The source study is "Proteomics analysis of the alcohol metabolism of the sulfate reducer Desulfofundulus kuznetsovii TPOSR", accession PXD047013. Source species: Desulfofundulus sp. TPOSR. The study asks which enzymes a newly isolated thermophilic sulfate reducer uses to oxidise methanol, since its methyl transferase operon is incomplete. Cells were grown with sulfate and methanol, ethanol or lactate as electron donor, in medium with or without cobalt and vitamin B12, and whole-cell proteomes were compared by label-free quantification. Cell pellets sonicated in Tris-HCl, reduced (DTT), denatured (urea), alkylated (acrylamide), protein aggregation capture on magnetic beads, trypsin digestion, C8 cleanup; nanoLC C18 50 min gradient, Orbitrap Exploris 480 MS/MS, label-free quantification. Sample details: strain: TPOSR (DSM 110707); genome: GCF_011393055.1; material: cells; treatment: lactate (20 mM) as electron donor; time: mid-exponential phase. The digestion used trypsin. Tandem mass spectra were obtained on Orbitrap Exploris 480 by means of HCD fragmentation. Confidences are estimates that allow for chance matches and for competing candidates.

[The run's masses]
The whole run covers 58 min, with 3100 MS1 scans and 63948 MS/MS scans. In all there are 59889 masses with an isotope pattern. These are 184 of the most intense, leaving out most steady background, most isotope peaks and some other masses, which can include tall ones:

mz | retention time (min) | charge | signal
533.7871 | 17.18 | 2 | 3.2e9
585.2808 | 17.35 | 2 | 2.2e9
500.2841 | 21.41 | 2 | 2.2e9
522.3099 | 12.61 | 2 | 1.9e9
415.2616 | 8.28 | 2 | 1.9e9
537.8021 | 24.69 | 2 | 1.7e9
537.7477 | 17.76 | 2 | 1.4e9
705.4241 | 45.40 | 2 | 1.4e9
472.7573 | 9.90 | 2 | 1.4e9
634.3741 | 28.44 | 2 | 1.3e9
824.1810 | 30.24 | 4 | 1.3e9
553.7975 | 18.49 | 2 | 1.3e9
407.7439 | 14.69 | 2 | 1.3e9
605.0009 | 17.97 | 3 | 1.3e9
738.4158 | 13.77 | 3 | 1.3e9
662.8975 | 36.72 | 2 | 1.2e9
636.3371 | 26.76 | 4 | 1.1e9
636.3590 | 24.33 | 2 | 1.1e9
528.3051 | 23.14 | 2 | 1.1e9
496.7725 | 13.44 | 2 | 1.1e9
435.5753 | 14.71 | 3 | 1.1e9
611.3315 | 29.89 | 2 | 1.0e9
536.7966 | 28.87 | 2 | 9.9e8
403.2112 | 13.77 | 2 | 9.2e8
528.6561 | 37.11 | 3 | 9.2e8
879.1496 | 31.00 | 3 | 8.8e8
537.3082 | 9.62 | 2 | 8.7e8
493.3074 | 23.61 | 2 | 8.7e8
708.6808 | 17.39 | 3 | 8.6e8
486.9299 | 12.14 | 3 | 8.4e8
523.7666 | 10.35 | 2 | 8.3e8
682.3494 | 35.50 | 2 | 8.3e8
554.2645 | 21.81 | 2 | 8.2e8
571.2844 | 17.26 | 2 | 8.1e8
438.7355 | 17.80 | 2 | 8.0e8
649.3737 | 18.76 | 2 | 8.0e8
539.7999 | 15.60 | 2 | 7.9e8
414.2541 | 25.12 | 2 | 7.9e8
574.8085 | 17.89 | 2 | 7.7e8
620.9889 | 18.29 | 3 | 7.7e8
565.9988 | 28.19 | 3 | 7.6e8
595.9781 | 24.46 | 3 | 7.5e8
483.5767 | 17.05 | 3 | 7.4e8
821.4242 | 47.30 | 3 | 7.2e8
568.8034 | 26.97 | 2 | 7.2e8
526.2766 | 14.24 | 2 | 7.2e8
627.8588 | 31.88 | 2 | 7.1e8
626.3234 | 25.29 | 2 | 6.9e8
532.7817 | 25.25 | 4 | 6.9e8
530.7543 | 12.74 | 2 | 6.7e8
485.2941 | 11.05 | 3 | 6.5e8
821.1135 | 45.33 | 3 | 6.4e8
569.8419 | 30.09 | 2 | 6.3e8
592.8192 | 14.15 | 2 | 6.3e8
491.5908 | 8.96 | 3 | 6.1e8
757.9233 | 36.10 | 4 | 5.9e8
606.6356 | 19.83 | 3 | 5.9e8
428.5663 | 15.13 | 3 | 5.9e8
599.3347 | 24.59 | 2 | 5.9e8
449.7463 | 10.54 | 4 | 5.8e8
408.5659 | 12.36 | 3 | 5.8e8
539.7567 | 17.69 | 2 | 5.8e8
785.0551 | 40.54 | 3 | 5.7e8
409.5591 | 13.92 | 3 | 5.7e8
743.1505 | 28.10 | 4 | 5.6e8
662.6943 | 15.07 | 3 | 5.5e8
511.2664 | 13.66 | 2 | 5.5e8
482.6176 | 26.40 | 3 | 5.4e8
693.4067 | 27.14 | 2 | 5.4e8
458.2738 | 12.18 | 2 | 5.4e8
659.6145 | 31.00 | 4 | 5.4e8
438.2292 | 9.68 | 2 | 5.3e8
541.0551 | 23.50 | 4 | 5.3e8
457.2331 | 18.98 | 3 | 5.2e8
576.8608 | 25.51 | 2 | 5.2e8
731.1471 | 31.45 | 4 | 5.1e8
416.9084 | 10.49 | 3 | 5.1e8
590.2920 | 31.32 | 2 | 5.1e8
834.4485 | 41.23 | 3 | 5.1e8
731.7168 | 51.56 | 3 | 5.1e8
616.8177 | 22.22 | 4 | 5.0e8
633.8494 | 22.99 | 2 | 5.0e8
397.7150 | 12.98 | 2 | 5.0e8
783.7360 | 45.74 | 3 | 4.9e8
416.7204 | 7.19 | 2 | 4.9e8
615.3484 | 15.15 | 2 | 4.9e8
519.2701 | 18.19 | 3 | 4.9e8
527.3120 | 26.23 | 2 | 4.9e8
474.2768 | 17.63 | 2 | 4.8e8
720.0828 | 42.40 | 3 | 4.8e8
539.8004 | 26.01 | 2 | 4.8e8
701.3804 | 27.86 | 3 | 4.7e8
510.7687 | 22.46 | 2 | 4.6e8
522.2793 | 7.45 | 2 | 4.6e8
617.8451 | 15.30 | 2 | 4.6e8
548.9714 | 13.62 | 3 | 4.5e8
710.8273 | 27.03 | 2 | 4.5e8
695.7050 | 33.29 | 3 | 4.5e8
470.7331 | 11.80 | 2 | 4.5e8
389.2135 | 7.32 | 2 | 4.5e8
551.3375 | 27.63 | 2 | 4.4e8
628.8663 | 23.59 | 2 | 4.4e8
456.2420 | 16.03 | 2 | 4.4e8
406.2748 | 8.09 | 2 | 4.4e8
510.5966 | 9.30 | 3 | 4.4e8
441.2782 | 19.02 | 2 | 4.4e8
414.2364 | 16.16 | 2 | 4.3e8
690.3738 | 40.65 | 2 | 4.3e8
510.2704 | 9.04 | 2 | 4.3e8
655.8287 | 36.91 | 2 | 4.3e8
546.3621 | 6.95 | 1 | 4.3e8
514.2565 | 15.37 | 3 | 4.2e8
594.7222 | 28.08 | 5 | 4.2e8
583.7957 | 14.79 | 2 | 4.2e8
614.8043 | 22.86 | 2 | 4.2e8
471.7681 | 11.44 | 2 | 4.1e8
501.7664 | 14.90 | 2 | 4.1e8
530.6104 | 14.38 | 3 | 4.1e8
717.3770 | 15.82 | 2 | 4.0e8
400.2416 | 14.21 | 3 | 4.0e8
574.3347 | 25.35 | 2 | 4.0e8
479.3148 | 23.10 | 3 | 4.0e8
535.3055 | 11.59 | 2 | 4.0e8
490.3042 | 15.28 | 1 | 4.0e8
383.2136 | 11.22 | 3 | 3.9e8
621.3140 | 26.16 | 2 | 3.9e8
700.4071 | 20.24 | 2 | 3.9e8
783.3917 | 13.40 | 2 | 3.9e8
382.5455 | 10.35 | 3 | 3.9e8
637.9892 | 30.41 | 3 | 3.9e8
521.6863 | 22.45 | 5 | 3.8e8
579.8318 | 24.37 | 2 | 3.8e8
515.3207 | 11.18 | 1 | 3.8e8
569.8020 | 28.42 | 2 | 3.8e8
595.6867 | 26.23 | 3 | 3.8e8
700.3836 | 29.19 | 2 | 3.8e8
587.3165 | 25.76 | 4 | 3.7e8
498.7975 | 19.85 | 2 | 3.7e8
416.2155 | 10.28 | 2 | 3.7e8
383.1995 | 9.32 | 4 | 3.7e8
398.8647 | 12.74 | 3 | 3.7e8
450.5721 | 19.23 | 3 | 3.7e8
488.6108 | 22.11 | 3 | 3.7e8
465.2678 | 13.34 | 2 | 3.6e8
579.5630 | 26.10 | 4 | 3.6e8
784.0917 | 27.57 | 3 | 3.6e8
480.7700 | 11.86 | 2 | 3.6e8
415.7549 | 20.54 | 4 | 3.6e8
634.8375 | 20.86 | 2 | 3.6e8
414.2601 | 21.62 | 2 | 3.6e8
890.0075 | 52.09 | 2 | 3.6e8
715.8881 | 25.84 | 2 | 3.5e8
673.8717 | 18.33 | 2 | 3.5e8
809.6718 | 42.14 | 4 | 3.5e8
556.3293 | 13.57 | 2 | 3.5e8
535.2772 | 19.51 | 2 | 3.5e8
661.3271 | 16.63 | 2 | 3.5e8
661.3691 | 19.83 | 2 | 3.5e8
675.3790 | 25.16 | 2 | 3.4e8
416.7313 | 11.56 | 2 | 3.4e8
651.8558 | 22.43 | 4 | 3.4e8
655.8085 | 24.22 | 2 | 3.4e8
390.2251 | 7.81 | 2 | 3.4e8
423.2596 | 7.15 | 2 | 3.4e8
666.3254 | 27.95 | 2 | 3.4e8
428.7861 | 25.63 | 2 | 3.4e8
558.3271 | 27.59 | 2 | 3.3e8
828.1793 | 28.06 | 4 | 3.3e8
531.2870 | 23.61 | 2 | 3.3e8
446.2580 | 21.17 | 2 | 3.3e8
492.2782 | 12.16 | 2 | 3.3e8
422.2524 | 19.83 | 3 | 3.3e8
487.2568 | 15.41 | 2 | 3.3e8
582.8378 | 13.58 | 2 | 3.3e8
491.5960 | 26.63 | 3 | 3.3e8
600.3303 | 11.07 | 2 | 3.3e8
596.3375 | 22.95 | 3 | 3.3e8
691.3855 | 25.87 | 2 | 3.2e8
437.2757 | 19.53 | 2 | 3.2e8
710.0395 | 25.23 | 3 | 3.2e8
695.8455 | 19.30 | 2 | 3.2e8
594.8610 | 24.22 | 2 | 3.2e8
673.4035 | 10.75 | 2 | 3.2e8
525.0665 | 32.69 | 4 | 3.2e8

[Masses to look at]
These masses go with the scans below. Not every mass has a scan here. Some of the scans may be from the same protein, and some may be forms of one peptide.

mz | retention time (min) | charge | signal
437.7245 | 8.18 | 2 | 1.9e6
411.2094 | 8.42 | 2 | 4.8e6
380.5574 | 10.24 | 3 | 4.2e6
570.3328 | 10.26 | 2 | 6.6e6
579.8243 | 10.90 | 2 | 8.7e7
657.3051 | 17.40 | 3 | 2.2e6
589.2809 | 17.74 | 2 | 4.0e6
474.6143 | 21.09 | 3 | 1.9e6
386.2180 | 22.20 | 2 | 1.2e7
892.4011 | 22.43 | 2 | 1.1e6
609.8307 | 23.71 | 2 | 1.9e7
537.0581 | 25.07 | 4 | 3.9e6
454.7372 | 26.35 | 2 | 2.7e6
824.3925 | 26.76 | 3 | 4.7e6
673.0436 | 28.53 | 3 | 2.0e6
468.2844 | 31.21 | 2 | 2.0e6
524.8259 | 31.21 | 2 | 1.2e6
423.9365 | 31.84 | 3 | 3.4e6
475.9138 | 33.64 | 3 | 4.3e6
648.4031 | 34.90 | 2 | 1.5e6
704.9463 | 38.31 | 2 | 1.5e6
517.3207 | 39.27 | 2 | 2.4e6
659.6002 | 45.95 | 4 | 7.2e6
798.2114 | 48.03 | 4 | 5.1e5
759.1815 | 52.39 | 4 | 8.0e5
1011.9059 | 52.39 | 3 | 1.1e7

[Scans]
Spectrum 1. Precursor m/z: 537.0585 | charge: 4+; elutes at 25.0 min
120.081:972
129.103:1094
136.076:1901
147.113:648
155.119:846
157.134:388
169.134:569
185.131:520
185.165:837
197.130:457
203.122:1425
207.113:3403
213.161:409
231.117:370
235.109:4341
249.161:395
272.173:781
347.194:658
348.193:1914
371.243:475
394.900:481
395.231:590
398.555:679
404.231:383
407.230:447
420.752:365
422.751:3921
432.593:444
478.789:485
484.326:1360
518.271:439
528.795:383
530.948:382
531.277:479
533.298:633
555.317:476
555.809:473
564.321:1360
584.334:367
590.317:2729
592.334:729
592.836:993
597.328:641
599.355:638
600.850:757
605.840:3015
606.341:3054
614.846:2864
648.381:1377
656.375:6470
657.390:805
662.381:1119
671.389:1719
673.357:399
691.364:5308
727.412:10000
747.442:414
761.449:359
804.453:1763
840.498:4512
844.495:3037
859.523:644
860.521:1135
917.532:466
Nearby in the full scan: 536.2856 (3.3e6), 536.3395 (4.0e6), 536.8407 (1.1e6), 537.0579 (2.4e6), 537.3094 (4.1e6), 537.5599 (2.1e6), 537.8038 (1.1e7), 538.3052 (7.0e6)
Leading candidate: KGLRPVFGTNGTLITGSVAEK
Probability correct: 90%
Other candidates: nothing close
Source protein: Putative heme d1 biosynthesis radical SAM protein NirJ2 (SAMN02745219_03071, A0A1M6L7A9, Desulfofundulus thermosubterraneus)
Ion assignments: 147.113 is y1; 347.194 is y3; 533.298 is y5; 590.317 is y6; 691.364 is y7; 804.453 is y8; 917.532 is y9; 478.789 is b9^2; 564.321 is b11^2; 614.846 is b12^2; 671.389 is b13^2; 129.103 is y1-18; 673.357 is y7-18; 555.317 is b11-18^2; 555.809 is b11-17^2; 605.840 is b12-18^2; 662.381 is b13-18^2; 120.081 is imm. F; 606.341 is b12-18^2 isotope
Likely also present: AYIAGDIVPR/2 at m/z 537.80, with 235.109 is b2; 272.173 is y2; 348.193 is b3; 371.243 is y3; 484.326 is y4; 599.355 is y5; 656.375 is y6; 727.412 is y7; 840.498 is y8

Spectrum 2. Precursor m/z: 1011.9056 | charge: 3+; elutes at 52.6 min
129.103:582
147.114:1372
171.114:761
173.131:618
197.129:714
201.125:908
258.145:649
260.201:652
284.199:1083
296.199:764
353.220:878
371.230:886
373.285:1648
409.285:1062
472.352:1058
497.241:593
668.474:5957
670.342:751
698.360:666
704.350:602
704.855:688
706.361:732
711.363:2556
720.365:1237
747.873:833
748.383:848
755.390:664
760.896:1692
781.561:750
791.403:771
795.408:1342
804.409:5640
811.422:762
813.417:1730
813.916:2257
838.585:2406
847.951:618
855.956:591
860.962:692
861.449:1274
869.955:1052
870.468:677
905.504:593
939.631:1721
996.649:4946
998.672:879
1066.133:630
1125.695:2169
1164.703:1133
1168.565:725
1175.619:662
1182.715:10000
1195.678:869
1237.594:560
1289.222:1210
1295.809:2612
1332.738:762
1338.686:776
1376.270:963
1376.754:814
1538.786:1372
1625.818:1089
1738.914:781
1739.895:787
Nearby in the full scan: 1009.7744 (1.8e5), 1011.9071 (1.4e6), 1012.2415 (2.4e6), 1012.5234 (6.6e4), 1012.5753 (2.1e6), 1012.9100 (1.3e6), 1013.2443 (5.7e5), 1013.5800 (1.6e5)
Leading candidate: LGLSSGEFLDRYTVSLIGEGTGLPVVLLK
Probability correct: 99%
Other candidates: nothing close
Source protein: Uncharacterized protein (SAMN02745219_02499, A0A1M6J456, Desulfofundulus thermosubterraneus)
Ion assignments: 147.114 is y1; 260.201 is y2; 373.285 is y3; 472.352 is y4; 668.474 is y6; 781.561 is y7; 838.585 is y8; 939.631 is y9; 996.649 is y10; 1125.695 is y11; 1182.715 is y12; 1295.809 is y13; 171.114 is b2; 284.199 is b3; 371.230 is b4; 791.403 is b8; 1175.619 is b11; 1338.686 is b12; 720.365 is b13^2; 1538.786 is b14; 1625.818 is b15; 813.417 is b15^2; 1738.914 is b16; 869.955 is b16^2; 129.103 is y1-18; 1164.703 is y12-18; 353.220 is b4-18; 711.363 is b13-18^2; 760.896 is b14-18^2; 804.409 is b15-18^2; 860.962 is b16-18^2; 861.449 is b16-17^2; 173.131 is int. LS-28; 197.129 is int. PV; 201.125 is int. LS; 258.145 is int. GLS; 296.199 is int. PVV; 409.285 is int. LPVV; 813.916 is b15^2 isotope

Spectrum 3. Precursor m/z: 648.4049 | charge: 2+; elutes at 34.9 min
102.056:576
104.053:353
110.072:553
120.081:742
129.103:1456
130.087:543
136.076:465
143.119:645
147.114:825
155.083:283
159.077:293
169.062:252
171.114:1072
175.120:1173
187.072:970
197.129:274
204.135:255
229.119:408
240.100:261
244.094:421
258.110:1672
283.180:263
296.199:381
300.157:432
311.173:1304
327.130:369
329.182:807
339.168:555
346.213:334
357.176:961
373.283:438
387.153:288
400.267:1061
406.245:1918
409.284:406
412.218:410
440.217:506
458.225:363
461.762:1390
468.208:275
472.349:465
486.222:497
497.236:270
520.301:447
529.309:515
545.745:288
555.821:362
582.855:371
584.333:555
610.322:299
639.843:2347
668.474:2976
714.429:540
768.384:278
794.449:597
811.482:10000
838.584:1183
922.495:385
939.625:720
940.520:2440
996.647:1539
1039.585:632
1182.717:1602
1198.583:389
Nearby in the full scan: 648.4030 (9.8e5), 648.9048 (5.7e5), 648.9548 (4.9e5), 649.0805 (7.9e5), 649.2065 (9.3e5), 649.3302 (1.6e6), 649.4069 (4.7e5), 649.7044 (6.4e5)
Against scan 2, the neutral mass is about 1737.90 Da lighter. Recurring here: scan 2's y1, y3, y4, y6, y8, y9, y10 and y12.
Leading candidate: IGEGTGLPVVLLK
Probability correct: 99%
Other candidates: nothing close
Source protein: Uncharacterized protein (SAMN02745219_02499, A0A1M6J456, Desulfofundulus thermosubterraneus)
Ion assignments: 147.114 is y1; 373.283 is y3; 472.349 is y4; 668.474 is y6; 838.584 is y8; 939.625 is y9; 996.647 is y10; 1182.717 is y12; 171.114 is b2; 300.157 is b3; 357.176 is b4; 458.225 is b5; 129.103 is y1-18; 130.087 is y1-17; 582.855 is y12-18^2; 339.168 is b4-18; 440.217 is b5-18; 497.236 is b6-18; 610.322 is b7-18; 143.119 is a2; 329.182 is a4; 244.094 is int. GEG; 296.199 is int. PVV; 409.284 is int. LPVV; 102.056 is imm. E

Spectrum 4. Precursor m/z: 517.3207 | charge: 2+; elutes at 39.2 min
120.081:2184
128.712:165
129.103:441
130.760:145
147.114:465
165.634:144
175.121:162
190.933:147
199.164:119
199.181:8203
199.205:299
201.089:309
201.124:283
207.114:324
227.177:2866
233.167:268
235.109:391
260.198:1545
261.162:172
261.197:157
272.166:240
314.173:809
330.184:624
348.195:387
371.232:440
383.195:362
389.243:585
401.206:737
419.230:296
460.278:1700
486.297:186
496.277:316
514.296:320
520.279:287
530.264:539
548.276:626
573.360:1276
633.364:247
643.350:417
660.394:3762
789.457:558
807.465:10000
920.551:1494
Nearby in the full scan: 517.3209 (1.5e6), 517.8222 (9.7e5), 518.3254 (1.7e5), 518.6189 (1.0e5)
Leading candidate: LLFSIAELK
Probability correct: 99%
Other candidates: nothing close
Source protein: siroheme decarboxylase (SAMN02745219_03073, A0A1M6L7M8, Desulfofundulus thermosubterraneus)
Ion assignments: 147.114 is y1; 260.198 is y2; 389.243 is y3; 460.278 is y4; 573.360 is y5; 660.394 is y6; 807.465 is y7; 920.551 is y8; 227.177 is b2; 129.103 is y1-18; 371.232 is y3-18; 789.457 is y7-18; 199.181 is a2; 201.089 is int. AE; 201.124 is int. SI; 207.114 is int. FS-28; 233.167 is int. LF-28; 235.109 is int. FS; 261.162 is int. LF; 314.173 is int. IAE; 330.184 is int. LFS-18; 348.195 is int. LFS; 401.206 is int. SIAE; 419.230 is int. FSIA; 120.081 is imm. F

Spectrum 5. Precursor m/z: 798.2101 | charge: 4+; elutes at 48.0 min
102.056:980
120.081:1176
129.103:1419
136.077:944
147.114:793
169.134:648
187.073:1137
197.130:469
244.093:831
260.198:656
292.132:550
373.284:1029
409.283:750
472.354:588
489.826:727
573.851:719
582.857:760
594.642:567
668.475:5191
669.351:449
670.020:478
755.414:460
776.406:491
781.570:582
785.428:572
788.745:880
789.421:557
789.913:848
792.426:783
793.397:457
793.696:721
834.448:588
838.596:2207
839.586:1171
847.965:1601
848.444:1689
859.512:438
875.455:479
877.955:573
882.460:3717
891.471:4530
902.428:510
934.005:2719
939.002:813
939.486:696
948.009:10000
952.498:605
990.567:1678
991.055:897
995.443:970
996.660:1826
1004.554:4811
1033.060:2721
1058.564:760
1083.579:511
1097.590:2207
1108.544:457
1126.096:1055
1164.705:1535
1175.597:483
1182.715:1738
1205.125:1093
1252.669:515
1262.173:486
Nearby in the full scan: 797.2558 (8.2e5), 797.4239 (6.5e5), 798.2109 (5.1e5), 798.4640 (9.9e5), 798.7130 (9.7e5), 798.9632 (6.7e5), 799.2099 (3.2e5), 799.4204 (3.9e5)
Compared with scan 2, this peptide measures about 156.12 Da heavier. The peaks in common include that scan's y2, y3, y4, y6, y7, y8, y10 and y12. Moved by the same mass, divided by the ion's charge: scan 2's b15^2 to 891.471 (b16^2 here), b16^2 to 948.009 (b17^2 here).
Leading candidate: RLGLSSGEFLDRYTVSLIGEGTGLPVVLLK
Probability correct: 90%
Other candidates: nothing close
Source protein: Uncharacterized protein (SAMN02745219_02499, A0A1M6J456, Desulfofundulus thermosubterraneus)
Ion assignments: 147.114 is y1; 260.198 is y2; 373.284 is y3; 472.354 is y4; 668.475 is y6; 781.570 is y7; 838.596 is y8; 996.660 is y10; 1182.715 is y12; 1175.597 is b11; 847.965 is b15^2; 891.471 is b16^2; 594.642 is b16^3; 948.009 is b17^2; 1004.554 is b18^2; 1033.060 is b19^2; 1097.590 is b20^2; 1126.096 is b21^2; 1205.125 is b23^2; 129.103 is y1-18; 489.826 is y10-18^2; 1164.705 is y12-18; 582.857 is y12-18^2; 789.421 is b14-18^2; 789.913 is b14-17^2; 882.460 is b16-18^2; 939.002 is b17-18^2; 939.486 is b17-17^2; 1252.669 is b24-18^2; 793.696 is precursor-18^4; 169.134 is int. PV-28; 187.073 is int. GE; 197.130 is int. PV; 244.093 is int. GEG; 409.283 is int. LPVV; 102.056 is imm. E; 120.081 is imm. F; 136.077 is imm. Y

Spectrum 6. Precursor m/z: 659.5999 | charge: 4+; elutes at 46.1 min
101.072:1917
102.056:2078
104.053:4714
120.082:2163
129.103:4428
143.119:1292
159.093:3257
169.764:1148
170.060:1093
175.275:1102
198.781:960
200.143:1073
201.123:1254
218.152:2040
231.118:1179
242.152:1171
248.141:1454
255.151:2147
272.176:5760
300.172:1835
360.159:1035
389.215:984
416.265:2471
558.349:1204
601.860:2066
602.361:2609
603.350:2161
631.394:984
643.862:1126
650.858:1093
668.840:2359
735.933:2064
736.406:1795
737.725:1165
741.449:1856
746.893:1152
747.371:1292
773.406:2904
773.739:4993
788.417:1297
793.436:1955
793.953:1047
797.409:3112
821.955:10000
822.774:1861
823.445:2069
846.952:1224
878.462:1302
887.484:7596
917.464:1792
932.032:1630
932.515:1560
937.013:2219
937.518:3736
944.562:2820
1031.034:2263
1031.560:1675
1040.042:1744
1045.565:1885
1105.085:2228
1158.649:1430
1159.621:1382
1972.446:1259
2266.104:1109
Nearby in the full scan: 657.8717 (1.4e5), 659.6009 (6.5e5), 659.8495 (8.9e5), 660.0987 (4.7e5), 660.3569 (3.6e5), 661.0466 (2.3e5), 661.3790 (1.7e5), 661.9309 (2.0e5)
Leading candidate: WLQFGMVMGDALKIKEEALQEAK
Probability correct: 99%
Other candidates: nothing close
Source protein: Uncharacterized protein (SAMN02745219_02499, A0A1M6J456, Desulfofundulus thermosubterraneus)
Ion assignments: 218.152 is y2; 788.417 is y7; 917.464 is y8; 1045.565 is y9; 1158.649 is y10; 643.862 is y11^2; 735.933 is y13^2; 793.436 is y14^2; 821.955 is y15^2; 887.484 is y16^2; 937.013 is y17^2; 1031.034 is y19^2; 300.172 is b2; 129.103 is y1-18; 201.123 is y2-17; 878.462 is y16-18^2; 272.176 is a2; 231.118 is int. MV; 242.152 is int. LQ; 101.072 is imm. Q; 102.056 is imm. E; 104.053 is imm. M; 120.082 is imm. F; 159.093 is imm. W; 937.518 is y17^2 isotope

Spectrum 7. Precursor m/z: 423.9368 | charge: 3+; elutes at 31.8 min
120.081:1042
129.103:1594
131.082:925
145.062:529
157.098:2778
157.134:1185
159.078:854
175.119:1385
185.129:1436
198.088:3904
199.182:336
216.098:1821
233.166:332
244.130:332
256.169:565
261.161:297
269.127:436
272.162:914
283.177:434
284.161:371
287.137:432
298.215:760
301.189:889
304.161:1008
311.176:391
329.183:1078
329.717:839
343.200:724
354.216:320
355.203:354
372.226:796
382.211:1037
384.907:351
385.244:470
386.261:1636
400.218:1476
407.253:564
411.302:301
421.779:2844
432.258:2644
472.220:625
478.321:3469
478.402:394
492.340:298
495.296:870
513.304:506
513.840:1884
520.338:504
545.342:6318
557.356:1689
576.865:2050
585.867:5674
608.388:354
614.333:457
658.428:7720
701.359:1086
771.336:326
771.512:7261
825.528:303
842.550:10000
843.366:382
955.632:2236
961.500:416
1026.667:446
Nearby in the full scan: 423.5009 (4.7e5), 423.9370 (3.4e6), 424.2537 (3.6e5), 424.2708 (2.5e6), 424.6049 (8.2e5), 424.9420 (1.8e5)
Leading candidate: VGSALALLLKER
Probability correct: 99%
Other candidates: nothing close
Source protein: a variant or close relative of Predicted oxidoreductase, contains short-chain dehydrogenase (SDR) and DUF2520 domains (SAMN02745219_01070, A0A1M6DZC1, Desulfofundulus thermosubterraneus)
Ion assignments: 175.119 is y1; 304.161 is y2; 432.258 is y3; 545.342 is y4; 658.428 is y5; 329.717 is y5^2; 771.512 is y6; 386.261 is y6^2; 842.550 is y7; 421.779 is y7^2; 955.632 is y8; 478.321 is y8^2; 1026.667 is y9; 513.840 is y9^2; 557.356 is y10^2; 585.867 is y11^2; 157.098 is b2; 244.130 is b3; 287.137 is y2-17; 825.528 is y7-17; 576.865 is y11-18^2; 129.103 is a2; 131.082 is int. SA-28; 145.062 is int. GS; 157.134 is int. AL-28; 159.078 is int. SA; 185.129 is int. AL; 198.088 is int. GSA-18; 216.098 is int. GSA; 256.169 is int. ALA; 272.162 is int. SAL; 298.215 is int. LAL; 329.183 is int. GSAL; 343.200 is int. SALA

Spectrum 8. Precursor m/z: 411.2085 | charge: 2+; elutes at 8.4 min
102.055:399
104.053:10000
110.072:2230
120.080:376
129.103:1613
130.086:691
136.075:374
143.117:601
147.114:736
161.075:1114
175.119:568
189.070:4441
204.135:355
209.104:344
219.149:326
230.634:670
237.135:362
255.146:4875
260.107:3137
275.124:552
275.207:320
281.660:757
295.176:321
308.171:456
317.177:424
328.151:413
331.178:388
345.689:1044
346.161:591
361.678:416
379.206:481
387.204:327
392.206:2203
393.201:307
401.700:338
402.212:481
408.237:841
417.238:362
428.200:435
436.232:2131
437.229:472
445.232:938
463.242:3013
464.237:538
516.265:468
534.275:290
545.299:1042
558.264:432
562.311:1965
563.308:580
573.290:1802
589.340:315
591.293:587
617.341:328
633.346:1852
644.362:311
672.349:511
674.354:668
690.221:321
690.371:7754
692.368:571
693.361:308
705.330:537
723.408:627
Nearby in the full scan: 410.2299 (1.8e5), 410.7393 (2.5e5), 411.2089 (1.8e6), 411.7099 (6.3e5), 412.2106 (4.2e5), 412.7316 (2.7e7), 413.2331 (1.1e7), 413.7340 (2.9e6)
Leading candidate: MGAVAHHV
Probability correct: 99%
Other candidates: nothing close
Source protein: Putative heme d1 biosynthesis radical SAM protein NirJ2 (SAMN02745219_03071, A0A1M6L7A9, Desulfofundulus thermosubterraneus)
Ion assignments: 255.146 is y2; 392.206 is y3; 463.242 is y4; 562.311 is y5; 281.660 is y5^2; 633.346 is y6; 317.177 is y6^2; 690.371 is y7; 345.689 is y7^2; 189.070 is b2; 260.107 is b3; 237.135 is y2-18; 445.232 is y4-18; 161.075 is a2; 209.104 is int. AH; 275.124 is int. HH; 308.171 is int. VAH; 346.161 is int. AHH; 104.053 is imm. M; 110.072 is imm. H

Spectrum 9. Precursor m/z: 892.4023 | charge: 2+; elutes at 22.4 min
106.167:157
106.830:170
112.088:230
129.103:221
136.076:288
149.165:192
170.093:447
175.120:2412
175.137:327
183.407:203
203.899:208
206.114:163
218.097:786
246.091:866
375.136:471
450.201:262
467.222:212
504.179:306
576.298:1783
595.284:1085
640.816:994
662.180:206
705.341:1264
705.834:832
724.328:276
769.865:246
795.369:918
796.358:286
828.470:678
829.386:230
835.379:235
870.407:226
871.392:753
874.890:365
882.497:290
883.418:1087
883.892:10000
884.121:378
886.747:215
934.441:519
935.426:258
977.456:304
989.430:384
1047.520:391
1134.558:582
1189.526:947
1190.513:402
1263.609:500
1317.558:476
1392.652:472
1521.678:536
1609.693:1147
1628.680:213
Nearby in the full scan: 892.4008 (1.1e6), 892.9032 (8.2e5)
Leading candidate: NMEEESLRAEQYER
Probability correct: 99%
Other candidates: nothing close
Source protein: Putative heme d1 biosynthesis radical SAM protein NirJ2 (SAMN02745219_03071, A0A1M6L7A9, Desulfofundulus thermosubterraneus)
Ion assignments: 175.120 is y1; 467.222 is y3; 595.284 is y4; 724.328 is y5; 795.369 is y6; 576.298 is y9^2; 640.816 is y10^2; 705.341 is y11^2; 769.865 is y12^2; 835.379 is y13^2; 246.091 is b2; 375.136 is b3; 504.179 is b4; 989.430 is b8; 1189.526 is b10; 1317.558 is b11; 1609.693 is b13; 450.201 is y3-17; 934.441 is y7-17; 1047.520 is y8-17; 1134.558 is y9-17; 1263.609 is y10-17; 1392.652 is y11-17; 1521.678 is y12-17; 218.097 is a2; 883.892 is precursor-17^2; 112.088 is imm. R-17; 136.076 is imm. Y

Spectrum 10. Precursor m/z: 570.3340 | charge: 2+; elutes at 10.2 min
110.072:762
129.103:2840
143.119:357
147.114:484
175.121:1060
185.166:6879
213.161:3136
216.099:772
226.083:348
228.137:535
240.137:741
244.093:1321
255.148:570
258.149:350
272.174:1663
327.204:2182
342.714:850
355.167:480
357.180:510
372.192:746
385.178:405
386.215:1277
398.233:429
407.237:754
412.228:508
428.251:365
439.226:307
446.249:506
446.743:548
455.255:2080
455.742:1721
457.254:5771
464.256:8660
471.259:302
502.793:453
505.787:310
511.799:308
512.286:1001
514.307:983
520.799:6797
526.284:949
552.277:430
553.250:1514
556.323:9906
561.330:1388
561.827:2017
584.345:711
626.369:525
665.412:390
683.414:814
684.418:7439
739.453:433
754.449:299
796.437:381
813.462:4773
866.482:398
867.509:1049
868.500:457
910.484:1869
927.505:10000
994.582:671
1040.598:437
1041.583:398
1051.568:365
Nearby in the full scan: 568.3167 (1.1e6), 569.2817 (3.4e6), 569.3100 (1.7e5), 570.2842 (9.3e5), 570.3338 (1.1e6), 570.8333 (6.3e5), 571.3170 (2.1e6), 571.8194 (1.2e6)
Leading candidate: VLNEKVANPR
Probability correct: 99%
Other candidates: nothing close
Source protein: Uncharacterized protein (SAMN02745219_02499, A0A1M6J456, Desulfofundulus thermosubterraneus)
Ion assignments: 175.121 is y1; 272.174 is y2; 386.215 is y3; 457.254 is y4; 556.323 is y5; 684.418 is y6; 342.714 is y6^2; 813.462 is y7; 407.237 is y7^2; 927.505 is y8; 464.256 is y8^2; 1040.598 is y9; 520.799 is y9^2; 213.161 is b2; 327.204 is b3; 584.345 is b5; 683.414 is b6; 754.449 is b7; 868.500 is b8; 255.148 is y2-17; 796.437 is y7-17; 398.233 is y7-18^2; 910.484 is y8-17; 455.255 is y8-18^2; 455.742 is y8-17^2; 512.286 is y9-17^2; 185.166 is a2; 561.330 is precursor-18^2; 216.099 is int. NE-28; 226.083 is int. NE-18; 228.137 is int. LN; 244.093 is int. NE; 357.180 is int. LNE; 372.192 is int. NEK; 428.251 is int. EKVA; 471.259 is int. NEKV

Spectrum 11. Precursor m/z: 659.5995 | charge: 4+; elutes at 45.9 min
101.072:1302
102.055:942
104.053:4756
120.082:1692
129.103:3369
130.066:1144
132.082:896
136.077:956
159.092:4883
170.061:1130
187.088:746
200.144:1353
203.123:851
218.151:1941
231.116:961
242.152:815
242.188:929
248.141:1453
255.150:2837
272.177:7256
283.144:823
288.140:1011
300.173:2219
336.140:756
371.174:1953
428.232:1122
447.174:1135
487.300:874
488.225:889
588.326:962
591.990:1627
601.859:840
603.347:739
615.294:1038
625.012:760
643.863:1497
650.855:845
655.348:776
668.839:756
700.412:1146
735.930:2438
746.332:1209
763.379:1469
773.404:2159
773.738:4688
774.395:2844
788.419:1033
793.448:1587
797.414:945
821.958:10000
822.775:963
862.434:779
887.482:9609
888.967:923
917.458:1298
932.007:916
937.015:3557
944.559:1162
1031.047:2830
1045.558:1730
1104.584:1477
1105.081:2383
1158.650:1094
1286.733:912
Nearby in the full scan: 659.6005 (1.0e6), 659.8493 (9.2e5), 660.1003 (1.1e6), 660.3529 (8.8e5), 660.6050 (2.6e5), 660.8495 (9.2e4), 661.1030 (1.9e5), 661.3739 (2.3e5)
The same precursor as scan 6 and at about the same time. Recurring here: that scan's y9, y10, y13^2, y14^2, y15^2, y16^2, y17^2 and y19^2.
Leading candidate: WLQFGMVMGDALKIKEEALQEAK
Probability correct: 99%
Other candidates: nothing close
Source protein: Uncharacterized protein (SAMN02745219_02499, A0A1M6J456, Desulfofundulus thermosubterraneus)
Ion assignments: 218.151 is y2; 788.419 is y7; 917.458 is y8; 1045.558 is y9; 1158.650 is y10; 1286.733 is y11; 700.412 is y12^2; 735.930 is y13^2; 793.448 is y14^2; 821.958 is y15^2; 887.482 is y16^2; 591.990 is y16^3; 937.015 is y17^2; 625.012 is y17^3; 1031.047 is y19^2; 1104.584 is y20^2; 300.173 is b2; 428.232 is b3; 862.434 is b7; 129.103 is y1-18; 615.294 is b5-17; 746.332 is b6-17; 272.177 is a2; 655.348 is precursor-17^4; 203.123 is int. MV-28; 231.116 is int. MV; 242.152 is int. LQ; 242.188 is int. LK; 288.140 is int. GMV; 336.140 is int. FGM; 101.072 is imm. Q; 102.055 is imm. E; 104.053 is imm. M; 120.082 is imm. F; 159.092 is imm. W; 1105.081 is y20^2 isotope

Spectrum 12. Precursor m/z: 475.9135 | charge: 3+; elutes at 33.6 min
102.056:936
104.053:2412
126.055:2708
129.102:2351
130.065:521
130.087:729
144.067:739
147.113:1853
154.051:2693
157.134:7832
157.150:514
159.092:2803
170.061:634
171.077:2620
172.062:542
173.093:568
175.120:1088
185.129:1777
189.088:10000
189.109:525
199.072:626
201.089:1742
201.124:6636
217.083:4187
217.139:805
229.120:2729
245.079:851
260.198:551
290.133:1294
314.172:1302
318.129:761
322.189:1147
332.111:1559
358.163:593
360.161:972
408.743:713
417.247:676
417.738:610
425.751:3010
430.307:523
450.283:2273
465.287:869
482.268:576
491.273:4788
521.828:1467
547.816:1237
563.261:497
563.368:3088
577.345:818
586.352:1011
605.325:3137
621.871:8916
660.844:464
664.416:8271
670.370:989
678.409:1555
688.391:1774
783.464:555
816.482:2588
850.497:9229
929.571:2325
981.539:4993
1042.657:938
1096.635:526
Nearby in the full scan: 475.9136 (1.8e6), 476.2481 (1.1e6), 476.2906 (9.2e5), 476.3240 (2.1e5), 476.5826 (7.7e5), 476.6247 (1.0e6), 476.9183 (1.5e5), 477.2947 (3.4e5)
Leading candidate: unidentified

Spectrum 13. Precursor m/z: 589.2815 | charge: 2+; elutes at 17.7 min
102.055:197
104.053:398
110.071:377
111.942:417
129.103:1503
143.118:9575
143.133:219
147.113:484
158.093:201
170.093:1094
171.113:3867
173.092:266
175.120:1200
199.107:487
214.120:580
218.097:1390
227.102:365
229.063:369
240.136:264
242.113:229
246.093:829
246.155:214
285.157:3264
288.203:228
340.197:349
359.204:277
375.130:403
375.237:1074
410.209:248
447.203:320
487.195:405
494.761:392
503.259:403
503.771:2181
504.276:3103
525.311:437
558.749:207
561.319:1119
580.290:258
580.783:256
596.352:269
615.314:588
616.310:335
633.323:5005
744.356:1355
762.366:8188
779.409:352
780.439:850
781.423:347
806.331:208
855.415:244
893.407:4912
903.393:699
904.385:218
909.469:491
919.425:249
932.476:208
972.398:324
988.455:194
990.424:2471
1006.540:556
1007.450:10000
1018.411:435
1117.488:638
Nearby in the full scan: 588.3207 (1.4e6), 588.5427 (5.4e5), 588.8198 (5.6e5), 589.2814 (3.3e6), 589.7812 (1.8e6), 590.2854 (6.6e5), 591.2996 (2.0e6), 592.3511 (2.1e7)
Leading candidate: AVNMEEESLR
Probability correct: 99%
Other candidates: nothing close
Source protein: Putative heme d1 biosynthesis radical SAM protein NirJ2 (SAMN02745219_03071, A0A1M6L7A9, Desulfofundulus thermosubterraneus)
Ion assignments: 175.120 is y1; 288.203 is y2; 375.237 is y3; 504.276 is y4; 633.323 is y5; 762.366 is y6; 893.407 is y7; 447.203 is y7^2; 1007.450 is y8; 171.113 is b2; 285.157 is b3; 158.093 is y1-17; 615.314 is y5-18; 744.356 is y6-18; 990.424 is y8-17; 143.118 is a2; 214.120 is int. VN; 218.097 is int. NM-28; 246.093 is int. NM; 102.055 is imm. E; 104.053 is imm. M

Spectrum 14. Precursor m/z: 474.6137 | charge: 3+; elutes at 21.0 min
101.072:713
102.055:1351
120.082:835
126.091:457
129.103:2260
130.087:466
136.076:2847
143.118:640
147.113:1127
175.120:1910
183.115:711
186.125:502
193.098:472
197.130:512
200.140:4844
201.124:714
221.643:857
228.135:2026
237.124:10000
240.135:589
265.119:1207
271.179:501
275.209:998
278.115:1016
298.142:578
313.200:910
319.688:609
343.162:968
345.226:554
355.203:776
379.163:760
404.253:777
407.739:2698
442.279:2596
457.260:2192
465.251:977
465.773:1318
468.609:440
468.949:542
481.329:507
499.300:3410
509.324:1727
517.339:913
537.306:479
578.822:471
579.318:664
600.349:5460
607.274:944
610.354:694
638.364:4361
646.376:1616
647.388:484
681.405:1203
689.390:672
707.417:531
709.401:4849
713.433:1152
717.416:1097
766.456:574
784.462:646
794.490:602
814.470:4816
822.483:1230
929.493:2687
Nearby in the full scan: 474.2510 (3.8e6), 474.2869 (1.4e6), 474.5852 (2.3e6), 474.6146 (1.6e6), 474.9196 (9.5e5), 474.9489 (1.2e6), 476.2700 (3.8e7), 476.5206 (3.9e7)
Leading candidate: RVGPVEALTGPVAR
Probability correct: 99%
Other candidates: nothing close
Source protein: Predicted oxidoreductase, contains short-chain dehydrogenase (SDR) and DUF2520 domains (SAMN02745219_01070, A0A1M6DZC1, Desulfofundulus thermosubterraneus)
Ion assignments: 175.120 is y1; 345.226 is y3; 442.279 is y4; 221.643 is y4^2; 499.300 is y5; 600.349 is y6; 713.433 is y7; 457.260 is y9^2; 313.200 is b3; 509.324 is b5; 638.364 is b6; 319.688 is b6^2; 709.401 is b7; 355.203 is b7^2; 822.483 is b8; 766.456 is y8-18; 481.329 is a5; 681.405 is a7; 794.490 is a8; 468.609 is precursor-18^3; 102.055 is imm. E; 468.949 is precursor-18^3 isotope
Likely also present: TYNIDPAEIEKK/3 at m/z 474.25, with 147.113 is y1; 265.119 is b2; 275.209 is y2; 379.163 is b3; 404.253 is y3; 517.339 is y4; 607.274 is b5; 646.376 is y5; 717.416 is y6; 814.470 is y7; 929.493 is y8

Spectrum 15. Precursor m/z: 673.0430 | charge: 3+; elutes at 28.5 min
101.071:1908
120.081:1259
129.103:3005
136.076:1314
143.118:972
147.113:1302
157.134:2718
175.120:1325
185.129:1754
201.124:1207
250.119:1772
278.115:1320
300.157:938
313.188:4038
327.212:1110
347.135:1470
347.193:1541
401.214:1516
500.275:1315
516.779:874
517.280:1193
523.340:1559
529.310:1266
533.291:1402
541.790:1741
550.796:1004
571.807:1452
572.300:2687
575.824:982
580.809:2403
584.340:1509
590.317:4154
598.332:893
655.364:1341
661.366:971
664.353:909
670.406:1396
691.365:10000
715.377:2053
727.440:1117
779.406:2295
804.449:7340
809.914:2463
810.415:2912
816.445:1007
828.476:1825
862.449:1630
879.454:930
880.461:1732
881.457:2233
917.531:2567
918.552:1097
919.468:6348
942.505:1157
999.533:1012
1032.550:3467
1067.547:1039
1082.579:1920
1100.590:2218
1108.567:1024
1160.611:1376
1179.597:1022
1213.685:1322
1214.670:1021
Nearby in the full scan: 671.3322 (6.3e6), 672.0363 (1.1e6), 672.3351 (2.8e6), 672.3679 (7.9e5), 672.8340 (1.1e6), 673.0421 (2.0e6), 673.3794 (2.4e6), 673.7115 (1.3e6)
Against scan 1, this peptide measures about 128.10 Da lighter. Recurring here: that scan's y1, y3, y5, y6, y7, y8 and y9. Shifted by that mass, divided by the ion's charge: scan 1's b11^2 to 500.275 (b10^2 here), b12^2 to 550.796 (b11^2 here).
Leading candidate: GLRPVFGTNGTLITGSVAEK
Probability correct: 99%
Other candidates: nothing close
Source protein: Putative heme d1 biosynthesis radical SAM protein NirJ2 (SAMN02745219_03071, A0A1M6L7A9, Desulfofundulus thermosubterraneus)
Ion assignments: 147.113 is y1; 347.193 is y3; 533.291 is y5; 590.317 is y6; 691.365 is y7; 804.449 is y8; 917.531 is y9; 327.212 is b3; 523.340 is b5; 670.406 is b6; 828.476 is b8; 942.505 is b9; 999.533 is b10; 500.275 is b10^2; 1100.590 is b11; 550.796 is b11^2; 1213.685 is b12; 129.103 is y1-18; 572.300 is y6-18; 1082.579 is b11-18; 541.790 is b11-18^2; 598.332 is b12-18^2; 655.364 is b13-17^2; 143.118 is a2; 120.081 is imm. F
Likely also present: EVAVPDNLASEIPSYREK/3 at m/z 673.02, with 300.157 is b3; 779.406 is y6; 1108.567 is y9; 1179.597 is y10

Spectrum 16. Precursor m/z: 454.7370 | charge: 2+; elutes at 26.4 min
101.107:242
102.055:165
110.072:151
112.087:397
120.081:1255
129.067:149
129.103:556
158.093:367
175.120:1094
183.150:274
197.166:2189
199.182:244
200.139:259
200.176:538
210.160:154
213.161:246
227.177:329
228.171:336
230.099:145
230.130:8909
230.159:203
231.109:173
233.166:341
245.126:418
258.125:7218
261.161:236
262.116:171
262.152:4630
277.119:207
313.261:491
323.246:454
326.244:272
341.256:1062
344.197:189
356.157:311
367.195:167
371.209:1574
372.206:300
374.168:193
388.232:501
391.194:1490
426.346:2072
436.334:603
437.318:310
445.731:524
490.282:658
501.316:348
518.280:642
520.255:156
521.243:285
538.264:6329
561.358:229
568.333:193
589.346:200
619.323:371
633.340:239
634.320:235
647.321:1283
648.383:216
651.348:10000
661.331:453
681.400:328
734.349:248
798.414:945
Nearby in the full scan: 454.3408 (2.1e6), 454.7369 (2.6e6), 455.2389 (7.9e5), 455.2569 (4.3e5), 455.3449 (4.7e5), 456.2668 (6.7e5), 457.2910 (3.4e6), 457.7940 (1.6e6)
Leading candidate: no peptide assigned

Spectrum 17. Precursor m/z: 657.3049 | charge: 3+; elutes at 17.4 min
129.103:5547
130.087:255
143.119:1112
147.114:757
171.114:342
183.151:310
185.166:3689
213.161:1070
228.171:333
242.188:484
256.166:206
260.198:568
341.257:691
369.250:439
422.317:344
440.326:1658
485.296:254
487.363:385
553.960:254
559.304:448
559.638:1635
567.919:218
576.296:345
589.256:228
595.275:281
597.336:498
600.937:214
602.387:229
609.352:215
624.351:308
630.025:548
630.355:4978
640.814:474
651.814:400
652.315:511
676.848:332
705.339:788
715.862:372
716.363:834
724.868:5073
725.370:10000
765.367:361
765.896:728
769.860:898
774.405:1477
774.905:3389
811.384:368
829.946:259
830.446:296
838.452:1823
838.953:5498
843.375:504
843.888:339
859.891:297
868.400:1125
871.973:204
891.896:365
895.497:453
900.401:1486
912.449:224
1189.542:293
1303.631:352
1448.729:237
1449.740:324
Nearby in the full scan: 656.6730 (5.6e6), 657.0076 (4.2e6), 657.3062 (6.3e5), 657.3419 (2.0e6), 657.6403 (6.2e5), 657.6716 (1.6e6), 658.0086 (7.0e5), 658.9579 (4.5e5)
Compared with scan 9, the neutral mass is about 186.10 Da heavier. Recurring here: that scan's y9^2, y10^2, y11^2 and y12^2.
Leading candidate: AVNM(+15.99)EEESLRAEQYER
Probability correct: 90%
Other candidates: nothing close
Source protein: Putative heme d1 biosynthesis radical SAM protein NirJ2 (SAMN02745219_03071, A0A1M6L7A9, Desulfofundulus thermosubterraneus)
Ion assignments: 576.296 is y9^2; 640.814 is y10^2; 705.339 is y11^2; 769.860 is y12^2; 843.375 is y13^2; 900.401 is y14^2; 171.114 is b2; 811.384 is y13-64^2; 868.400 is y14-64^2; 891.896 is y14-17^2; 143.119 is a2

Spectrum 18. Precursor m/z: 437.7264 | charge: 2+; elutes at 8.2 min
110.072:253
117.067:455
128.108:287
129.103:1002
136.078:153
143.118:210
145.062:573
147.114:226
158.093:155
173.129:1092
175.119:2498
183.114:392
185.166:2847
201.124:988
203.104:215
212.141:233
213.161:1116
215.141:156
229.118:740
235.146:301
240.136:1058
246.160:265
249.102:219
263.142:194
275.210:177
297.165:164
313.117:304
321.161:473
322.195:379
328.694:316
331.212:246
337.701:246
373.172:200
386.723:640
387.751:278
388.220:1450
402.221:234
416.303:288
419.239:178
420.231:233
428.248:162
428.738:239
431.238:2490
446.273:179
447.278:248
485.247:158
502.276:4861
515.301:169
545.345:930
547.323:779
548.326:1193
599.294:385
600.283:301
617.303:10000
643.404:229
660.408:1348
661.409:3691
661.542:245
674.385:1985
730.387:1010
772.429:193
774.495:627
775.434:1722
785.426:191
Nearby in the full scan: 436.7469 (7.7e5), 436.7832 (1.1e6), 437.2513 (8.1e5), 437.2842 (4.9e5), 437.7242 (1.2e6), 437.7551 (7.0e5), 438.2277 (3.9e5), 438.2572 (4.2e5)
Leading candidate: GSIDAGQAR
Probability correct: 99%
Other candidates: nothing close
Source protein: Predicted oxidoreductase, contains short-chain dehydrogenase (SDR) and DUF2520 domains (SAMN02745219_01070, A0A1M6DZC1, Desulfofundulus thermosubterraneus)
Ion assignments: 175.119 is y1; 246.160 is y2; 431.238 is y4; 502.276 is y5; 617.303 is y6; 730.387 is y7; 145.062 is b2; 373.172 is b4; 158.093 is y1-17; 485.247 is y5-17; 599.294 is y6-18; 240.136 is b3-18; 117.067 is a2; 173.129 is int. SI-28; 183.114 is int. SI-18; 201.124 is int. SI; 229.118 is int. ID

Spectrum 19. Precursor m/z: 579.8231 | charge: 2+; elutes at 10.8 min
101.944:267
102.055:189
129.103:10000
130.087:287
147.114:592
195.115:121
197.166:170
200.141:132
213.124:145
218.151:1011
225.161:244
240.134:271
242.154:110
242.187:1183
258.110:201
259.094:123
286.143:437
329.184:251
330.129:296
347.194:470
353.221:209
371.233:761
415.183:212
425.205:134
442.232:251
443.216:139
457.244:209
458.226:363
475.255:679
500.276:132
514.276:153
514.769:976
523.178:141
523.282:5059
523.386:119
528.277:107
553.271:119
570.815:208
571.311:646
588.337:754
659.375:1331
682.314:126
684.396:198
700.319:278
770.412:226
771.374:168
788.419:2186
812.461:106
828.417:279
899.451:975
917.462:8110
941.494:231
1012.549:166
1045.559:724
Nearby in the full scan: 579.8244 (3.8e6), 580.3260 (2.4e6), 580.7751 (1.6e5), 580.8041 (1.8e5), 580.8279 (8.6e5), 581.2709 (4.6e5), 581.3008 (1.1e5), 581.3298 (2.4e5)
Relative to scan 11, this peptide measures about 1476.74 Da lighter. The peaks in common include scan 11's y2, y7, y8 and y9.
Leading candidate: IKEEALQEAK
Probability correct: 99%
Other candidates: nothing close
Source protein: Uncharacterized protein (SAMN02745219_02499, A0A1M6J456, Desulfofundulus thermosubterraneus)
Ion assignments: 147.114 is y1; 218.151 is y2; 347.194 is y3; 475.255 is y4; 588.337 is y5; 659.375 is y6; 788.419 is y7; 917.462 is y8; 1045.559 is y9; 523.282 is y9^2; 242.187 is b2; 371.233 is b3; 500.276 is b4; 571.311 is b5; 684.396 is b6; 812.461 is b7; 941.494 is b8; 129.103 is y1-18; 130.087 is y1-17; 200.141 is y2-18; 329.184 is y3-18; 457.244 is y4-18; 458.226 is y4-17; 770.412 is y7-18; 899.451 is y8-18; 514.276 is y9-18^2; 514.769 is y9-17^2; 225.161 is b2-17; 353.221 is b3-18; 570.815 is precursor-18^2; 258.110 is int. QE; 259.094 is int. EE; 330.129 is int. EEA; 442.232 is int. EALQ; 443.216 is int. EEAL; 102.055 is imm. E

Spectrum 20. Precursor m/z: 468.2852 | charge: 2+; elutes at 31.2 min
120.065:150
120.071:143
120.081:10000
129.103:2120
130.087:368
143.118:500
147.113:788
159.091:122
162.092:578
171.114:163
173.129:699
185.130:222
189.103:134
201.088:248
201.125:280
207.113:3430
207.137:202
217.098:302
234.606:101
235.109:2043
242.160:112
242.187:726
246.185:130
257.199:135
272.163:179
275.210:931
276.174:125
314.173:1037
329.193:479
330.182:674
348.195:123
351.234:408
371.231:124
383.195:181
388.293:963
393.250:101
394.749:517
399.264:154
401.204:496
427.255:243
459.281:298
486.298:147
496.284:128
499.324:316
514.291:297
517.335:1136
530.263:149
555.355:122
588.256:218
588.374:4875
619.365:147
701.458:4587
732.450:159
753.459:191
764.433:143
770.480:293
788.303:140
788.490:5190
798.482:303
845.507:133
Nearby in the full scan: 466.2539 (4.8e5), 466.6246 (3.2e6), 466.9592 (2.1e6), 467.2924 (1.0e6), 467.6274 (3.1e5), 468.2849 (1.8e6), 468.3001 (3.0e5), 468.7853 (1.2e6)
Leading candidate: FSIAELKK
Probability correct: 99%
Other candidates: nothing close
Source protein: siroheme decarboxylase (SAMN02745219_03073, A0A1M6L7M8, Desulfofundulus thermosubterraneus)
Ion assignments: 147.113 is y1; 275.210 is y2; 388.293 is y3; 517.335 is y4; 588.374 is y5; 701.458 is y6; 351.234 is y6^2; 788.490 is y7; 394.749 is y7^2; 235.109 is b2; 348.195 is b3; 129.103 is y1-18; 130.087 is y1-17; 257.199 is y2-18; 499.324 is y4-18; 770.480 is y7-18; 217.098 is b2-18; 330.182 is b3-18; 530.263 is b5-18; 207.113 is a2; 459.281 is precursor-18^2; 173.129 is int. SI-28; 185.130 is int. IA; 201.088 is int. AE; 201.125 is int. SI; 242.187 is int. LK; 272.163 is int. SIA; 314.173 is int. IAE; 371.231 is int. ELK; 401.204 is int. SIAE; 427.255 is int. IAEL; 120.081 is imm. F

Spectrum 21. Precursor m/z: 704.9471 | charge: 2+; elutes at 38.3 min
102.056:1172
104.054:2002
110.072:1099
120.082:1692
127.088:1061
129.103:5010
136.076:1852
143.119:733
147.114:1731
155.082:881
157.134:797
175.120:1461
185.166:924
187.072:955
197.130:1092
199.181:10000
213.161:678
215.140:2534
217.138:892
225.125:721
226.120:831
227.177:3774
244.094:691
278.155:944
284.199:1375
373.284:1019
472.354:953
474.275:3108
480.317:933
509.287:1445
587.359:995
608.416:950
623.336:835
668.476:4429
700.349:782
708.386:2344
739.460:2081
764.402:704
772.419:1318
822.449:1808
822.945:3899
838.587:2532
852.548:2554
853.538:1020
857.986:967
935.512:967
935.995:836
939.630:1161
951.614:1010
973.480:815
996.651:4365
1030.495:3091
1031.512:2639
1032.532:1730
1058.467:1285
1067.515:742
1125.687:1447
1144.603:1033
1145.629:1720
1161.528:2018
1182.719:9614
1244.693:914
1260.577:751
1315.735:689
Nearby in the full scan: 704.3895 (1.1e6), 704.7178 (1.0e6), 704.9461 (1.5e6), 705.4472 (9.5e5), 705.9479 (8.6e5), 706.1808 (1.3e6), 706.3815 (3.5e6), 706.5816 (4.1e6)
Against scan 3, the neutral mass is about 113.08 Da heavier. The peaks in common include scan 3's y1, y3, y4, y6, y8, y9, y10 and y12. Moved by the same mass: that scan's b2 to 284.199 (b3 here).
Leading candidate: LIGEGTGLPVVLLK
Probability correct: 99%
Other candidates: nothing close
Source protein: Uncharacterized protein (SAMN02745219_02499, A0A1M6J456, Desulfofundulus thermosubterraneus)
Ion assignments: 147.114 is y1; 373.284 is y3; 472.354 is y4; 668.476 is y6; 838.587 is y8; 939.630 is y9; 996.651 is y10; 1125.687 is y11; 1182.719 is y12; 227.177 is b2; 284.199 is b3; 129.103 is y1-18; 199.181 is a2; 244.094 is int. GEG; 102.056 is imm. E

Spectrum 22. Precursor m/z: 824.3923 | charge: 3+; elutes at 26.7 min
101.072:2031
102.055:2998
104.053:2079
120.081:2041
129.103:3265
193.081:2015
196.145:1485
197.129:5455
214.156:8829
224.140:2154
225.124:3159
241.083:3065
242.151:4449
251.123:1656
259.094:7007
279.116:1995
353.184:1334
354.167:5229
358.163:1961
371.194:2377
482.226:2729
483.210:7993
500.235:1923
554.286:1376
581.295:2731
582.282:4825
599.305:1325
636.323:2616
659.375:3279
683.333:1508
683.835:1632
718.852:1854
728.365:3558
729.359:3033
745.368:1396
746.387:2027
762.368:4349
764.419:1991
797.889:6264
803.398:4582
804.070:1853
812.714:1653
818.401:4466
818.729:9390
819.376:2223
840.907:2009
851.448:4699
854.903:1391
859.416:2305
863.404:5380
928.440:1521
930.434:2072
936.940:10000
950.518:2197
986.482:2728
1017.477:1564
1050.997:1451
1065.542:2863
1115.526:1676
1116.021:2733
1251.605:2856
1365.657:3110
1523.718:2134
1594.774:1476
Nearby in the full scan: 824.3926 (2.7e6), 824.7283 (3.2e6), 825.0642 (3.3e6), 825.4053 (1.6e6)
Leading candidate: QLEEVFMASANGEDVSKSKEVSS
Probability correct: 99%
Other candidates: nothing close
Source protein: Predicted oxidoreductase, contains short-chain dehydrogenase (SDR) and DUF2520 domains (SAMN02745219_01070, A0A1M6DZC1, Desulfofundulus thermosubterraneus)
Ion assignments: 193.081 is y2; 636.323 is y6; 764.419 is y7; 851.448 is y8; 950.518 is y9; 1065.542 is y10; 1251.605 is y12; 1365.657 is y13; 683.333 is y13^2; 718.852 is y14^2; 1523.718 is y15; 762.368 is y15^2; 1594.774 is y16; 797.889 is y16^2; 863.404 is y17^2; 936.940 is y18^2; 986.482 is y19^2; 1050.997 is y20^2; 1115.526 is y21^2; 242.151 is b2; 371.194 is b3; 500.235 is b4; 599.305 is b5; 854.903 is y17-17^2; 224.140 is b2-18; 225.124 is b2-17; 353.184 is b3-18; 354.167 is b3-17; 482.226 is b4-18; 483.210 is b4-17; 581.295 is b5-18; 582.282 is b5-17; 728.365 is b6-18; 729.359 is b6-17; 859.416 is b7-18; 930.434 is b8-18; 1017.477 is b9-18; 101.072 is a1; 214.156 is a2; 818.401 is precursor-18^3; 818.729 is precursor-17^3; 241.083 is int. EE-18; 251.123 is int. FM-28; 259.094 is int. EE; 279.116 is int. FM; 358.163 is int. EEV; 102.055 is imm. E; 104.053 is imm. M; 120.081 is imm. F; 683.835 is y13^2 isotope; 1116.021 is y21^2 isotope

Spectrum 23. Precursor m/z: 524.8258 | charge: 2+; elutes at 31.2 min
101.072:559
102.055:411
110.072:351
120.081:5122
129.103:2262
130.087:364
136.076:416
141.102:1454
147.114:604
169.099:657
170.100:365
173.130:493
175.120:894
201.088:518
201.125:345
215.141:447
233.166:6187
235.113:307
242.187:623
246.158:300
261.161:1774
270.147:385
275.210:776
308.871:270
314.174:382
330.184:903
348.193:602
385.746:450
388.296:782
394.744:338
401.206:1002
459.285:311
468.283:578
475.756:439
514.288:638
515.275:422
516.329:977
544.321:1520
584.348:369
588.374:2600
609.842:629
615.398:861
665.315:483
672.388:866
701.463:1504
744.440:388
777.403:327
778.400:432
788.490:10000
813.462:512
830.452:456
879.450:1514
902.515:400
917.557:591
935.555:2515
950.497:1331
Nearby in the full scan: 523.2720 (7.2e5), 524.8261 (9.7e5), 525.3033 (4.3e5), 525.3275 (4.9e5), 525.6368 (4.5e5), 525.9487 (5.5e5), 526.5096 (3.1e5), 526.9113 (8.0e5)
Against scan 20, the neutral mass is about 113.08 Da heavier. The two peak together, so the shorter may have broken off the longer in the ion source. The peaks in common include that scan's y1, y2, y3, y5, y6, y7 and y7^2. Moved by the same mass: that scan's b2 to 348.193 (b3 here).
Leading candidate: LFSIAELKK
Probability correct: 99%
Other candidates: nothing close
Source protein: siroheme decarboxylase (SAMN02745219_03073, A0A1M6L7M8, Desulfofundulus thermosubterraneus)
Ion assignments: 147.114 is y1; 275.210 is y2; 388.296 is y3; 588.374 is y5; 701.463 is y6; 788.490 is y7; 394.744 is y7^2; 935.555 is y8; 468.283 is y8^2; 261.161 is b2; 348.193 is b3; 129.103 is y1-18; 130.087 is y1-17; 385.746 is y7-18^2; 917.557 is y8-18; 330.184 is b3-18; 233.166 is a2; 173.130 is int. SI-28; 201.088 is int. AE; 201.125 is int. SI; 242.187 is int. LK; 314.174 is int. IAE; 401.206 is int. SIAE; 102.055 is imm. E; 120.081 is imm. F

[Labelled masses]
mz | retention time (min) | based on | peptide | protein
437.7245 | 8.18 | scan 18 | GSIDAGQAR | Predicted oxidoreductase, contains short-chain dehydrogenase (SDR) and DUF2520 domains (A0A1M6DZC1)
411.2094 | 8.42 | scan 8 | MGAVAHHV | Putative heme d1 biosynthesis radical SAM protein NirJ2 (A0A1M6L7A9)
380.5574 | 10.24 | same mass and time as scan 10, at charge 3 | VLNEKVANPR | Uncharacterized protein (A0A1M6J456)
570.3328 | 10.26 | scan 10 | VLNEKVANPR | Uncharacterized protein (A0A1M6J456)
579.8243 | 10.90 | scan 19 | IKEEALQEAK | Uncharacterized protein (A0A1M6J456)
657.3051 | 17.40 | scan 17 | AVNM(+15.99)EEESLRAEQYER | Putative heme d1 biosynthesis radical SAM protein NirJ2 (A0A1M6L7A9)
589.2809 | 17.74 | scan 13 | AVNMEEESLR | Putative heme d1 biosynthesis radical SAM protein NirJ2 (A0A1M6L7A9)
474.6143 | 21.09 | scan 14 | RVGPVEALTGPVAR | Predicted oxidoreductase, contains short-chain dehydrogenase (SDR) and DUF2520 domains (A0A1M6DZC1)
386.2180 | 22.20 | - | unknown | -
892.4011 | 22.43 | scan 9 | NMEEESLRAEQYER | Putative heme d1 biosynthesis radical SAM protein NirJ2 (A0A1M6L7A9)
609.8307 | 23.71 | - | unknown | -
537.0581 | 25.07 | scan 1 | KGLRPVFGTNGTLITGSVAEK | Putative heme d1 biosynthesis radical SAM protein NirJ2 (A0A1M6L7A9)
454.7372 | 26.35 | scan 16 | unknown | -
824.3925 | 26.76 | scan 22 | QLEEVFMASANGEDVSKSKEVSS | Predicted oxidoreductase, contains short-chain dehydrogenase (SDR) and DUF2520 domains (A0A1M6DZC1)
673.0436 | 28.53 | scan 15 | GLRPVFGTNGTLITGSVAEK | Putative heme d1 biosynthesis radical SAM protein NirJ2 (A0A1M6L7A9)
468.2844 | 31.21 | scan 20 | FSIAELKK | siroheme decarboxylase (A0A1M6L7M8)
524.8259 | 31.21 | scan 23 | LFSIAELKK | siroheme decarboxylase (A0A1M6L7M8)
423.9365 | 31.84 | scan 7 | VGSALALLLKER | a variant or close relative of Predicted oxidoreductase, contains short-chain dehydrogenase (SDR) and DUF2520 domains (A0A1M6DZC1)
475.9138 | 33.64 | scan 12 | unknown | -
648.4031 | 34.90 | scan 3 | IGEGTGLPVVLLK | Uncharacterized protein (A0A1M6J456)
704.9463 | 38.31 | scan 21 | LIGEGTGLPVVLLK | Uncharacterized protein (A0A1M6J456)
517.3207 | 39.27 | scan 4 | LLFSIAELK | siroheme decarboxylase (A0A1M6L7M8)
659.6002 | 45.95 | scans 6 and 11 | WLQFGMVMGDALKIKEEALQEAK | Uncharacterized protein (A0A1M6J456)
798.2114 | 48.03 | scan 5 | RLGLSSGEFLDRYTVSLIGEGTGLPVVLLK | Uncharacterized protein (A0A1M6J456)
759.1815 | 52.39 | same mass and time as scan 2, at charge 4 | LGLSSGEFLDRYTVSLIGEGTGLPVVLLK | Uncharacterized protein (A0A1M6J456)
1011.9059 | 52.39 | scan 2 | LGLSSGEFLDRYTVSLIGEGTGLPVVLLK | Uncharacterized protein (A0A1M6J456)

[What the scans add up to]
- Scans 1, 8, 9, 13, 15 and 17: 6 peptides of Putative heme d1 biosynthesis radical SAM protein NirJ2 (SAMN02745219_03071, A0A1M6L7A9, Desulfofundulus thermosubterraneus). These scans cover residues 73-93, 165-172 and 181-196 of its 333 residues.
- Scans 2, 3, 5, 6, 10, 11, 19 and 21: 7 peptides of Uncharacterized protein (SAMN02745219_02499, A0A1M6J456, Desulfofundulus thermosubterraneus). These scans cover residues 47-76, 165-174 and 226-248 of its 256 residues.
- Scans 4, 20 and 23: 3 peptides of siroheme decarboxylase (SAMN02745219_03073, A0A1M6L7M8, Desulfofundulus thermosubterraneus). These scans cover residues 140-149 of its 158 residues.
- Scans 7, 14, 18 and 22: 4 peptides of Predicted oxidoreductase, contains short-chain dehydrogenase (SDR) and DUF2520 domains (SAMN02745219_01070, A0A1M6DZC1, Desulfofundulus thermosubterraneus) or of its close relatives.